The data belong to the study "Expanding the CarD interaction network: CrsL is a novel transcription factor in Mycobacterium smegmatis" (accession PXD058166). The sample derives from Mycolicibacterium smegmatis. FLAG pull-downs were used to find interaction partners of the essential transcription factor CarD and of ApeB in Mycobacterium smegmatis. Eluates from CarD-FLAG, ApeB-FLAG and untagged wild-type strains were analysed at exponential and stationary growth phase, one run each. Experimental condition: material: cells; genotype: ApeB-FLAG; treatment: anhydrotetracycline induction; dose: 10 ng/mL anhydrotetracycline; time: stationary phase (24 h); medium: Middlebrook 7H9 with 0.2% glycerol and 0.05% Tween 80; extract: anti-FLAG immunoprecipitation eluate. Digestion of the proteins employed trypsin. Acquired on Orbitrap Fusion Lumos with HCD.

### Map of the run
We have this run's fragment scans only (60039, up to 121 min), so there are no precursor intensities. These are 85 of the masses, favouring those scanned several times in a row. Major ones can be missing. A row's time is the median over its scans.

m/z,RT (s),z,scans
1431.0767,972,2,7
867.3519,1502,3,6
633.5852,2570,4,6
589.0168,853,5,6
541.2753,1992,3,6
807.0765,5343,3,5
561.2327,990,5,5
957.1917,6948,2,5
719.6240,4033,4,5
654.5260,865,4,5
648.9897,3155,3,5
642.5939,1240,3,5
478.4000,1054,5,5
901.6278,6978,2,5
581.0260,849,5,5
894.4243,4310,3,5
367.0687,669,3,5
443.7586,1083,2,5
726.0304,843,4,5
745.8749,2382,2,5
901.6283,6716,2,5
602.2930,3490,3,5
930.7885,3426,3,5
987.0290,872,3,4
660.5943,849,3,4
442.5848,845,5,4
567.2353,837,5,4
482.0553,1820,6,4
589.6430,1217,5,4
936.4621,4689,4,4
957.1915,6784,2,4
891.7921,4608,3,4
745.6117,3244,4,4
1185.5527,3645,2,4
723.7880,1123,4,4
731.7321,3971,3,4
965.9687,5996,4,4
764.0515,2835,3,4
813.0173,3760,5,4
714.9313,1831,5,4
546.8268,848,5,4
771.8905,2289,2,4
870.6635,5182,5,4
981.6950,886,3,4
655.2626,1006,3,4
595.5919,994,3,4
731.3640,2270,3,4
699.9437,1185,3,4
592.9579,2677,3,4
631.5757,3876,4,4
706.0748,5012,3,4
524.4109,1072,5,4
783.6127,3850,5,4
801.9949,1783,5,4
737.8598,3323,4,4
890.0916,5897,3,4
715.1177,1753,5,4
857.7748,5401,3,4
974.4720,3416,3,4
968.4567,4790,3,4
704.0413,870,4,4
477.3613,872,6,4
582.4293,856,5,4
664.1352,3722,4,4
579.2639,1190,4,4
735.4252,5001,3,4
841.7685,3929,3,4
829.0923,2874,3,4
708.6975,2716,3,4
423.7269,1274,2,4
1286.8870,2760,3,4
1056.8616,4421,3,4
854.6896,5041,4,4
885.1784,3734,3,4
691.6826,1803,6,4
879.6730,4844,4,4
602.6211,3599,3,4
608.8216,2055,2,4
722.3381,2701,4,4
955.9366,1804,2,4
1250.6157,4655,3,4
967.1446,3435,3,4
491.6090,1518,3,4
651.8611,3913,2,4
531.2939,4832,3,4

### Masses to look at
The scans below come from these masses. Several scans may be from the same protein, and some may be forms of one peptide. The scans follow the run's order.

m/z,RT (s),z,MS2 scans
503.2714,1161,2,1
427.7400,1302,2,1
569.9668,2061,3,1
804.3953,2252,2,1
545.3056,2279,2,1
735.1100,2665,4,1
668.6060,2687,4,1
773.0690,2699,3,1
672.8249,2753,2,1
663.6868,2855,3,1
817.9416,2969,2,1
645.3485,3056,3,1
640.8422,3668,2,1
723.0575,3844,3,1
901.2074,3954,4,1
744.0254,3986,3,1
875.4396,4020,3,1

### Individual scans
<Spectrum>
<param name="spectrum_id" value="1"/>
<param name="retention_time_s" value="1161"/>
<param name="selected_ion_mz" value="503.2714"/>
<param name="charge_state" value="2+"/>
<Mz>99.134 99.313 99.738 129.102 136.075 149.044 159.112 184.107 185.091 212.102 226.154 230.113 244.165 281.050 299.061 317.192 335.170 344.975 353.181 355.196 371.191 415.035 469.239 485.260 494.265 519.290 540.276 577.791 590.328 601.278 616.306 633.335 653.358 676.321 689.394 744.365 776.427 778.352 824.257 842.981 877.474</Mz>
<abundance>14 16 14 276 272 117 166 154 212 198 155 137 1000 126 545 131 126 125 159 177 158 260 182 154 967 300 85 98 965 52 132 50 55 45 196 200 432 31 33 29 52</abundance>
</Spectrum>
Peak labels: y2 = 244.17 | parent-H2O^2 = 494.27 | y5 = 590.33 | y7 = 776.43 | y4 = 519.29 | y1-H2O = 129.10 | b7-H2O = 744.37 | b2-H2O = 212.10 | y6 = 689.39 | b5-H2O = 469.24 | y3-NH3 = 355.20 | y2-H2O = 226.15 | b2 = 230.11 | b6-H2O = 616.31 | y8 = 877.47
Proposed peptide: QTSVAFQPK
Certainty: 99%
Runners-up: none
Source protein: Mycosin-1 (mycP1, A0QNL1)

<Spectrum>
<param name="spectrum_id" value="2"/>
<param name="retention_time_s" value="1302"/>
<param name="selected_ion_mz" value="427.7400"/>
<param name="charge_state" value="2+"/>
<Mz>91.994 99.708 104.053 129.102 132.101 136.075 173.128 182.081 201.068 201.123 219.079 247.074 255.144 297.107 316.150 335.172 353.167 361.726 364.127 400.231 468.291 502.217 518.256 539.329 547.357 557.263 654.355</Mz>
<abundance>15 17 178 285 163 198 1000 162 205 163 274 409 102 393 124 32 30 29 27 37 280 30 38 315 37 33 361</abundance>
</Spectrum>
Peak labels: a2 = 173.13 | y6 = 654.36 | y5 = 539.33 | y4 = 468.29 | b2 = 201.12 | b3 = 316.15 | y2-NH3 = 255.14
Proposed peptide: SIDAPVPR
Certainty: 90%
Runners-up: none
Source protein: Unidentified antibiotic-transport integral membrane ABC transporter (MSMEI_3038, I7G1A7)

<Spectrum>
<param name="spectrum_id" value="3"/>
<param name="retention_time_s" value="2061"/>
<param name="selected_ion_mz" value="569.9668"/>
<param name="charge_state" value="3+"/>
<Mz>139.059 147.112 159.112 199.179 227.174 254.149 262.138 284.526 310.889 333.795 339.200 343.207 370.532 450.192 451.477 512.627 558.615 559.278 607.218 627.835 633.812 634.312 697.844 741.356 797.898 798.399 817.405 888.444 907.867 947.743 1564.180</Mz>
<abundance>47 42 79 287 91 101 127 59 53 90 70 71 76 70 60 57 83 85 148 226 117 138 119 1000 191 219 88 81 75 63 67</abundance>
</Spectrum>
Peak labels: y12^2 = 741.36 | a2 = 199.18 | y13^2 13C = 798.40 | y13^2 = 797.90 | y10^2 13C = 634.31 | y11^2 = 697.84 | y10^2 = 633.81 | b2 = 227.17 | y5 = 559.28 | y3 = 343.21
Proposed peptide: LLSQFRFEQSEPAR
Certainty: 90%
Runners-up: none
Source protein: Putative methyltransferase (A4ZHU1)

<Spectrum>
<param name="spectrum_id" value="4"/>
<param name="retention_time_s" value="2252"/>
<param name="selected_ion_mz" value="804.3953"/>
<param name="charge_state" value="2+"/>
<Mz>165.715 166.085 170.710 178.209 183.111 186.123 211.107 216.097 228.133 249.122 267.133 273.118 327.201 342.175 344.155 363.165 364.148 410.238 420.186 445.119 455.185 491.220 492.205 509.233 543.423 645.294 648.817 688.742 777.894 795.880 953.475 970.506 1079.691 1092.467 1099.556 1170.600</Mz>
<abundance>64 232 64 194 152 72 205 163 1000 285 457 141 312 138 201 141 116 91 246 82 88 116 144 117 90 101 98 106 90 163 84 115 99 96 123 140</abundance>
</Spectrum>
Peak labels: b2 = 228.13 | y2 = 267.13 | b3 = 327.20 | y2-H2O = 249.12 | y4-H2O = 420.19 | y1 = 166.09 | b2-NH3 = 211.11 | int. AGNT = 344.16 | int. NT = 216.10 | parent-NH3^2 = 795.88 | y5-NH3 = 492.21 | y3-H2O = 363.17 | int. GNT = 273.12 | int. NVQ = 342.18 | b9 = 1099.56 | y5 = 509.23 | y5-H2O = 491.22 | y3-NH3 = 364.15 | b8 = 970.51 | b8-NH3 = 953.48
Proposed peptide: LNVQKSNWEAGNTF
Certainty: 99%
Runners-up: none

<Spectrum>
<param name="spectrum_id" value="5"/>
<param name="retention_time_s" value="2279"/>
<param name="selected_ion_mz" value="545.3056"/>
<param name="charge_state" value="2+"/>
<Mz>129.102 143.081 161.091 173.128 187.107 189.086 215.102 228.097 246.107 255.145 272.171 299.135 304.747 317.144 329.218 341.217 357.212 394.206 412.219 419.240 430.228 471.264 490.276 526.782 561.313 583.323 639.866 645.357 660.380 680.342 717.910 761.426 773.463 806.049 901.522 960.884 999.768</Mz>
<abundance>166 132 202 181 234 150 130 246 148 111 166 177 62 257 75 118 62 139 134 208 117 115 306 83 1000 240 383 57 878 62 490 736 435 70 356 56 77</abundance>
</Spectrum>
Peak labels: y5 = 561.31 | y6 = 660.38 | y7 = 773.46 | y9 = 901.52 | y4 = 490.28 | b4 = 317.14 | b3-H2O = 228.10 | y3 = 419.24 | a2 = 161.09 | b4-H2O = 299.14 | y2 = 272.17 | b2 = 189.09 | b3 = 246.11 | b5-H2O = 412.22 | int. AA = 143.08 | int. GALV = 341.22 | b5 = 430.23 | y2-NH3 = 255.15
Proposed peptide: STGALVAAFPR
Certainty: 99%
Runners-up: none
Source protein: Putative methyltransferase (A4ZHU1)

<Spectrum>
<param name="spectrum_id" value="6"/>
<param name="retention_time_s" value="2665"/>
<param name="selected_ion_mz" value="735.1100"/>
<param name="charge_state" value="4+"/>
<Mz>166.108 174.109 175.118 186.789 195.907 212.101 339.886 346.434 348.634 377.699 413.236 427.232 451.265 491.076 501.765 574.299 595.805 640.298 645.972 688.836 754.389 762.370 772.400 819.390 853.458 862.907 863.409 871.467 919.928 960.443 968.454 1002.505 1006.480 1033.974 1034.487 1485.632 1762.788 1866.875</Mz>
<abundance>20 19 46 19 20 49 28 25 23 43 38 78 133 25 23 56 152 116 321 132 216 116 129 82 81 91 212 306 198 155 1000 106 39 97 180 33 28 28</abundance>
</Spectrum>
Peak labels: y16^2 = 968.45 | y16^3 = 645.97 | b8 = 871.47 | b7-H2O = 754.39 | y15^2 = 919.93 | y9^2 = 595.81 | y3 = 451.27 | y11^2 = 688.84 | b7 = 772.40 | y12^2 = 762.37 | b9 = 1002.51 | y17^2 = 1033.97 | y14^2 = 862.91 | y13^2 = 819.39 | b8-H2O = 853.46 | b8-H2O^2 = 427.23 | b5 = 574.30 | int. PN = 212.10 | y1 = 175.12 | b7-H2O^2 = 377.70
Proposed peptide: KIC(+57.02)ATPTVMPNSNFADRPWANDYLR
Certainty: 99%
Runners-up: none
Source protein: Mycosin-1 (mycP1, A0QNL1)

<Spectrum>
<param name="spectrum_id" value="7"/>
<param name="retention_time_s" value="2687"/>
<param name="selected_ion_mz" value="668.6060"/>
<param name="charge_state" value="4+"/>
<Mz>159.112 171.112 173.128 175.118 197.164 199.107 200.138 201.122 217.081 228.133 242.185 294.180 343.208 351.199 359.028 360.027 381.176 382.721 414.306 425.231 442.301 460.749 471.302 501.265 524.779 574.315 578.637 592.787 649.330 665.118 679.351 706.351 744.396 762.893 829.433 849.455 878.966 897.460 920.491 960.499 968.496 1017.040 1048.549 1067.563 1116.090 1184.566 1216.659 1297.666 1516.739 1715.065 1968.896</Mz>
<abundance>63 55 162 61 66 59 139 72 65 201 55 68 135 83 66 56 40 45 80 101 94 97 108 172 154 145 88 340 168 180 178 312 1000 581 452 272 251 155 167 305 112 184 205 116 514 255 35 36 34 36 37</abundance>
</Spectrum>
Peak labels: y13^2 = 762.89 | y21-H2O^2 = 1116.09 | y10^2 = 592.79 | y12^2 = 706.35 | b9 = 849.46 | y10 = 1184.57 | b18-H2O^2 = 878.97 | b11 = 1048.55 | int. NL = 228.13 | b7 = 679.35 | y11^2 = 649.33 | b10 = 920.49 | int. IS-CO = 173.13 | y7 = 897.46 | b11^2 = 524.78 | b12^2 = 574.32 | int. NL-CO = 200.14 | y8 = 968.50 | b9^2 = 425.23 | b10^2 = 460.75 | int. IS = 201.12 | int. SE = 217.08 | a2 = 159.11 | y1 = 175.12 | int. LG = 171.11
Proposed peptide: SVVHAANLGAQVINISEAAC(+57.02)YKVTR
Certainty: 90%
Runners-up: none
Source protein: Mycosin-1 (mycP1, A0QNL1)

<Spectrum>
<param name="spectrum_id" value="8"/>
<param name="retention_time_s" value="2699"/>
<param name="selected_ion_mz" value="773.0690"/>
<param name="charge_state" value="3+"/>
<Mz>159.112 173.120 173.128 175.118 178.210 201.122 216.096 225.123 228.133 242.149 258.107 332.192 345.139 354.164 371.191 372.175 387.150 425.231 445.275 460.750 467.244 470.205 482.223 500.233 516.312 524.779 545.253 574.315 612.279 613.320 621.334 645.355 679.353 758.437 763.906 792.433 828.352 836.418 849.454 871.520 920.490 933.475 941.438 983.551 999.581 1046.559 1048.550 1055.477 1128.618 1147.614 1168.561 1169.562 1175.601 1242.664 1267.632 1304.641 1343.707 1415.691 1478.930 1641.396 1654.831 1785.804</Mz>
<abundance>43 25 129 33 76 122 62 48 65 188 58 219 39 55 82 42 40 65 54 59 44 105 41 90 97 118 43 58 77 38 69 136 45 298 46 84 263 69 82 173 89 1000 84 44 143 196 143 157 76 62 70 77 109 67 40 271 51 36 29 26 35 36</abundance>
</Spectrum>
Peak labels: y7 = 828.35 | int. LGA = 242.15 | y9 = 1055.48 | b11 = 1048.55 | b11^2 = 524.78 | y3 = 470.21 | b10 = 920.49 | y8 = 941.44 | b8 = 792.43 | b9 = 849.45 | y10 13C = 1169.56 | y5 = 612.28 | y10 = 1168.56 | b9^2 = 425.23 | b12 = 1147.61 | b10^2 = 460.75 | b12^2 = 574.32 | b7 = 679.35 | a2 = 159.11 | y11 = 1267.63
Proposed peptide: SVVHAANLGAQVINISEAAC(+57.02)YK at M+2
Certainty: 99%
Runners-up: none
Source protein: Mycosin-1 (mycP1, A0QNL1)

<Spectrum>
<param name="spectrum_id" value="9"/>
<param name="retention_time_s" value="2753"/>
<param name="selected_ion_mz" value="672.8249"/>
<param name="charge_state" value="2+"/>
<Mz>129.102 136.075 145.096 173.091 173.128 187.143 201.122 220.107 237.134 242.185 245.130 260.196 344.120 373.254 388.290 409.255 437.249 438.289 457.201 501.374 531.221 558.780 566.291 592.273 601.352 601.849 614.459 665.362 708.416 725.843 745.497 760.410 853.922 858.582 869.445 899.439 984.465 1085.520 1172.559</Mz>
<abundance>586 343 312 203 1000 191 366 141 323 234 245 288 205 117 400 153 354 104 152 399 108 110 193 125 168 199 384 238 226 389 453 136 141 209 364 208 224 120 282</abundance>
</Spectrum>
Peak labels: y7 = 869.45 | Imm-Y = 136.08 | a2 = 145.10 | y10 = 1172.56 | y5 = 665.36 | y8 = 984.47 | b2 = 173.09 | y4 = 566.29 | y9 = 1085.52
Proposed peptide: TASTDGFVDYLR
Certainty: 99%
Runners-up: none
Source protein: Conserved hypothetical integral membrane protein Yrbe1a (yrbE1A, I7F4Q4)

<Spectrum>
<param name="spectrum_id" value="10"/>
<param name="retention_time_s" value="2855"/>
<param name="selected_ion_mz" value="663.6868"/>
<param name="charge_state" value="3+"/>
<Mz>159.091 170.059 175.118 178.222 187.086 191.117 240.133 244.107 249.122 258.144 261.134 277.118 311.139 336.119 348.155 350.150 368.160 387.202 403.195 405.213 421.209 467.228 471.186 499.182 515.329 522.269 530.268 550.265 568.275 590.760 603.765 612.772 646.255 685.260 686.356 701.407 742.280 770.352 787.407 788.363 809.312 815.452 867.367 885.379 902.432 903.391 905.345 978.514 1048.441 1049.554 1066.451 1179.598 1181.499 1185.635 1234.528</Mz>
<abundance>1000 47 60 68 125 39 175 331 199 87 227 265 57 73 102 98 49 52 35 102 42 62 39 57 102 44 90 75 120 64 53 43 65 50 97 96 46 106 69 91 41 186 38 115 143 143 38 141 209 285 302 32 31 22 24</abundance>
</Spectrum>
Peak labels: y9 = 902.43 | y7 = 686.36 | y5 = 530.27 | y8 = 787.41 | y1 = 175.12 | a2 = 191.12 | y12 = 1185.64
Proposed peptide: FATGAGVTVAVIDTGVNGSPR
Certainty: 90%
Runners-up: none
Source protein: Mycosin-1 (mycP1, A0QNL1)
Probable co-eluting peptide: FEAYNWQVIR, charge 2, m/z 663.34; its peaks: b2 = 277.12 | b3 = 348.16 | y4 = 515.33 | y5 = 701.41 | y6 = 815.45 | y7 = 978.51 | y8 = 1049.55

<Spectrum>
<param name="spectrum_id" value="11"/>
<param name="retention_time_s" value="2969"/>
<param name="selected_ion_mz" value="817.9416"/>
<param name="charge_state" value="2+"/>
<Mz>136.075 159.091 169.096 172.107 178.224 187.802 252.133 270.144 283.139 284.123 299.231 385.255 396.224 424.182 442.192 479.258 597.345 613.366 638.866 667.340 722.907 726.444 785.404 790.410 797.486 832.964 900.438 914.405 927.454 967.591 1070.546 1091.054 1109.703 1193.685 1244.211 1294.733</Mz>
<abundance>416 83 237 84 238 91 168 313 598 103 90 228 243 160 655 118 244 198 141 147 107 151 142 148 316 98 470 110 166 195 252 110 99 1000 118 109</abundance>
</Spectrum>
Peak labels: y11 = 1193.69 | b5 = 442.19 | y7 = 797.49 | int. PAT = 270.14 | y11^2 = 597.35 | int. PA = 169.10 | y3 = 385.26 | y5 = 613.37 | y9 = 967.59 | int. PAT-H2O = 252.13 | b5-H2O = 424.18 | y6 = 726.44 | y12-H2O^2 = 638.87 | y12 = 1294.73 | y14-H2O^2 = 722.91 | int. DPA = 284.12
Proposed peptide: GDPATPEGIALVEPIR
Certainty: 90%
Runners-up: none
Source protein: Mmp14a protein (mmpl4a, A0QPF6)

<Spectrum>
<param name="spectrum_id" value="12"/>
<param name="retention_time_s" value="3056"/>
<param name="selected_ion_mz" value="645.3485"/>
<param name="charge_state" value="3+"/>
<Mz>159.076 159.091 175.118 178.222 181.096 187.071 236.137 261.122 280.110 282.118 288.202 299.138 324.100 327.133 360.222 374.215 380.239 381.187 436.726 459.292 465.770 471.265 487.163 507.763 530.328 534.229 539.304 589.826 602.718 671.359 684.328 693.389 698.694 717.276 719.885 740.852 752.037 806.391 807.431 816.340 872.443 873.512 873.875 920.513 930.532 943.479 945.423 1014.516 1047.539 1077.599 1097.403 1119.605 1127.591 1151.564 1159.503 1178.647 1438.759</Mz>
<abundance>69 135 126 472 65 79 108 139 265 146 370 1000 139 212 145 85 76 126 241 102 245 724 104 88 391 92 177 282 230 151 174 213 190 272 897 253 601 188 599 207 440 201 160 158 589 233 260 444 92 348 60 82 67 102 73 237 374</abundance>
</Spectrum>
Peak labels: y7 = 807.43 | b10 = 1014.52 | b8 = 872.44 | y5 = 530.33 | b8^2 = 436.73 | b9 = 943.48 | y6 = 693.39 | b6-H2O = 684.33 | y8 = 920.51 | y3 = 360.22 | y4 = 459.29 | b10^2 = 507.76 | y11 = 1119.61 | b11 = 1127.59
Proposed peptide: RIDETSLGAAINYAVNVK
Certainty: 99%
Runners-up: none
Source protein: Mycosin-1 (mycP1, A0QNL1)

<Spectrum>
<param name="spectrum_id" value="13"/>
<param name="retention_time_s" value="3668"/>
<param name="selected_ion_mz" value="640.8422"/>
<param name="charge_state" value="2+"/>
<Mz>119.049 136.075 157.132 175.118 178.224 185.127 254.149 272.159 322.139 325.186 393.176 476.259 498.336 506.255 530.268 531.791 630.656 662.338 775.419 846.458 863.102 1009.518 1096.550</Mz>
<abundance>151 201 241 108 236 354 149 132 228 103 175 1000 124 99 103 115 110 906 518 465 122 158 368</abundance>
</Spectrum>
Peak labels: y4 = 476.26 | y5 = 662.34 | y6 = 775.42 | y7 = 846.46 | y9 = 1096.55 | b2 = 185.13 | a2 = 157.13 | int. ASY = 322.14 | Imm-Y = 136.08 | int. ASYA = 393.18 | y8 = 1009.52 | b3-H2O = 254.15 | b3 = 272.16 | y1 = 175.12 | b5 = 506.26
Proposed peptide: IASYALWPFGR
Certainty: 99%
Runners-up: none
Source protein: Conserved integral membrane protein (MSMEI_5546, I7GEN2)

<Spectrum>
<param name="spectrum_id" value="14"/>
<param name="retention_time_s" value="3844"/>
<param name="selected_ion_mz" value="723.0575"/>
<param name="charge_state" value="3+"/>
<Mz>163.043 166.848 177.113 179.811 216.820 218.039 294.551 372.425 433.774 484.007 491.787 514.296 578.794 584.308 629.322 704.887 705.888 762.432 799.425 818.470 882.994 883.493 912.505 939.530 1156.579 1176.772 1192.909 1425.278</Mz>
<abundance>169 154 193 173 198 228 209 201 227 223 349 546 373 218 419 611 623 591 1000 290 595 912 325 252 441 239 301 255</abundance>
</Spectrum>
Peak labels: y7 = 799.43 | y4 = 514.30 | b10 = 1156.58 | y5 = 629.32 | b10^2 = 578.79 | y8 = 912.51
Proposed peptide: TVREEIDALEVLGIDPIER
Certainty: 90%
Runners-up: none
Source protein: Conserved hypothetical integral membrane protein Yrbe1a (yrbE1A, I7F4Q4)

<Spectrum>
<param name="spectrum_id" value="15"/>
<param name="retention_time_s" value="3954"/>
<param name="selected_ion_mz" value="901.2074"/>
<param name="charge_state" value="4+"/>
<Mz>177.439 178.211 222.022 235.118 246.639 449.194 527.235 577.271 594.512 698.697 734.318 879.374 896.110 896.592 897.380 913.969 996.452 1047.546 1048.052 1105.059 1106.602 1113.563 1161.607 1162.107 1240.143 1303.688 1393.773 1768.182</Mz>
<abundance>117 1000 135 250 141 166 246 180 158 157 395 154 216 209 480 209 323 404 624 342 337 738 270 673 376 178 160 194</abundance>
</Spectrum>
Peak labels: y10 = 1113.56 | y21^2 13C = 1162.11 | y19^2 13C = 1048.05 | b9 = 897.38 | y19^2 = 1047.55 | b8 = 734.32 | y20^2 = 1105.06 | b10 = 996.45 | y21^2 = 1161.61 | b2 = 235.12 | b11^2 = 527.24 | y16^2 = 913.97 | y25^2 = 1303.69 | b9^2 = 449.19 | y19^3 = 698.70 | b9-H2O = 879.37
Proposed peptide: HPGGGVDNYVGAGVIDPVAALTWEIPDGPEKAPFR
Certainty: 90%
Runners-up: none
Source protein: Mycosin-1 (mycP1, A0QNL1)

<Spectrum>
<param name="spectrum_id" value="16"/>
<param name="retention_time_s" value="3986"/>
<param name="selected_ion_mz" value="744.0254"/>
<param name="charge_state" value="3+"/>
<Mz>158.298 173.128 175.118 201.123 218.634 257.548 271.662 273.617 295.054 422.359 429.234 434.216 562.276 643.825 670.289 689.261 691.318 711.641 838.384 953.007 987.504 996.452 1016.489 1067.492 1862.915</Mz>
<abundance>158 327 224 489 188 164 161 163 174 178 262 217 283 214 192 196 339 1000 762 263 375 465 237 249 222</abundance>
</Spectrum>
Peak labels: y7 = 838.38 | b2 = 201.12 | y9 = 996.45 | y6 = 691.32 | a2 = 173.13 | y5 = 562.28 | b4 = 429.23 | y10 = 1067.49 | y1 = 175.12 | y4 = 434.22
Proposed peptide: TVLDVGGGPGYFASAFEQAGMR
Certainty: 90%
Runners-up: none
Source protein: Putative methyltransferase (A4ZHU1)

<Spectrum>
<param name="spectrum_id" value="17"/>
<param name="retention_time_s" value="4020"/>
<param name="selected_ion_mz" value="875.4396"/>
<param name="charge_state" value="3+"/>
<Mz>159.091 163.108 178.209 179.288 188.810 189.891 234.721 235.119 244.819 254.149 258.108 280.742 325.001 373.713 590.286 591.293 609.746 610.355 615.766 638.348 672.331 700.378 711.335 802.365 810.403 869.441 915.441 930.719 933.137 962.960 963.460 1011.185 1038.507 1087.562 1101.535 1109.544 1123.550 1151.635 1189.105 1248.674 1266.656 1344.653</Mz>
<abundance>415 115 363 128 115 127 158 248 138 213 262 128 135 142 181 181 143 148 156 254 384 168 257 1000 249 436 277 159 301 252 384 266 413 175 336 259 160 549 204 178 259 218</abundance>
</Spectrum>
Peak labels: y8 = 802.37 | parent-H2O^3 = 869.44 | Imm-W = 159.09 | y18^2 13C = 963.46 | y10 = 1101.54 | y9 = 915.44 | b13 = 1266.66 | y18^2 = 962.96 | b3-H2O = 254.15 | y6 = 590.29 | b7 = 700.38
Proposed peptide: ALSVVTEPPVEGSWAWLPDEAAGSR
Certainty: 90%
Runners-up: none
Source protein: Lipoprotein lprQ (MSMEI_0907, I7FXB2)

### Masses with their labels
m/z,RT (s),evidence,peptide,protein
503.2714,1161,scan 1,QTSVAFQPK,mycP1
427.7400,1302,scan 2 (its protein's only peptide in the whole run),SIDAPVPR,Unidentified antibiotic-transport integral membrane ABC transporter (I7G1A7) (rests on one peptide)
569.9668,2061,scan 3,LLSQFRFEQSEPAR,Putative methyltransferase (A4ZHU1)
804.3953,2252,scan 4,LNVQKSNWEAGNTF,-
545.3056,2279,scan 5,STGALVAAFPR,Putative methyltransferase (A4ZHU1)
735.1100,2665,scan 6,KIC(+57.02)ATPTVMPNSNFADRPWANDYLR,mycP1
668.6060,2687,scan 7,SVVHAANLGAQVINISEAAC(+57.02)YKVTR,mycP1
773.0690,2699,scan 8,SVVHAANLGAQVINISEAAC(+57.02)YK at M+2,mycP1
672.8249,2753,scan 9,TASTDGFVDYLR,yrbE1A
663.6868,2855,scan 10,FATGAGVTVAVIDTGVNGSPR,mycP1
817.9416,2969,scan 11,GDPATPEGIALVEPIR,mmpl4a
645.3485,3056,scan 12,RIDETSLGAAINYAVNVK,mycP1
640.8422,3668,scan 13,IASYALWPFGR,Conserved integral membrane protein (I7GEN2)
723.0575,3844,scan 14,TVREEIDALEVLGIDPIER,yrbE1A
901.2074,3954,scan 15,HPGGGVDNYVGAGVIDPVAALTWEIPDGPEKAPFR,mycP1
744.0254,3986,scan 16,TVLDVGGGPGYFASAFEQAGMR,Putative methyltransferase (A4ZHU1)
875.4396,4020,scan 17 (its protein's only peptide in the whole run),ALSVVTEPPVEGSWAWLPDEAAGSR,Lipoprotein lprQ (I7FXB2) (rests on one peptide)

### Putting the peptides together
- Scans 1, 6, 7, 8, 10, 12 and 15: 7 peptides of Mycosin-1 (mycP1, A0QNL1). These scans cover residues 49-73, 80-100, 155-163, 187-229 and 369-403 of its 449 residues.
- Scans 3, 5 and 16: 3 peptides of Putative methyltransferase (A4ZHU1). These scans cover residues 19-32, 61-82 and 214-224 of its 254 residues.
- Scans 9 and 14: 2 peptides of Conserved hypothetical integral membrane protein Yrbe1a (yrbE1A, I7F4Q4). These scans cover residues 2-13 and 127-145 of its 266 residues.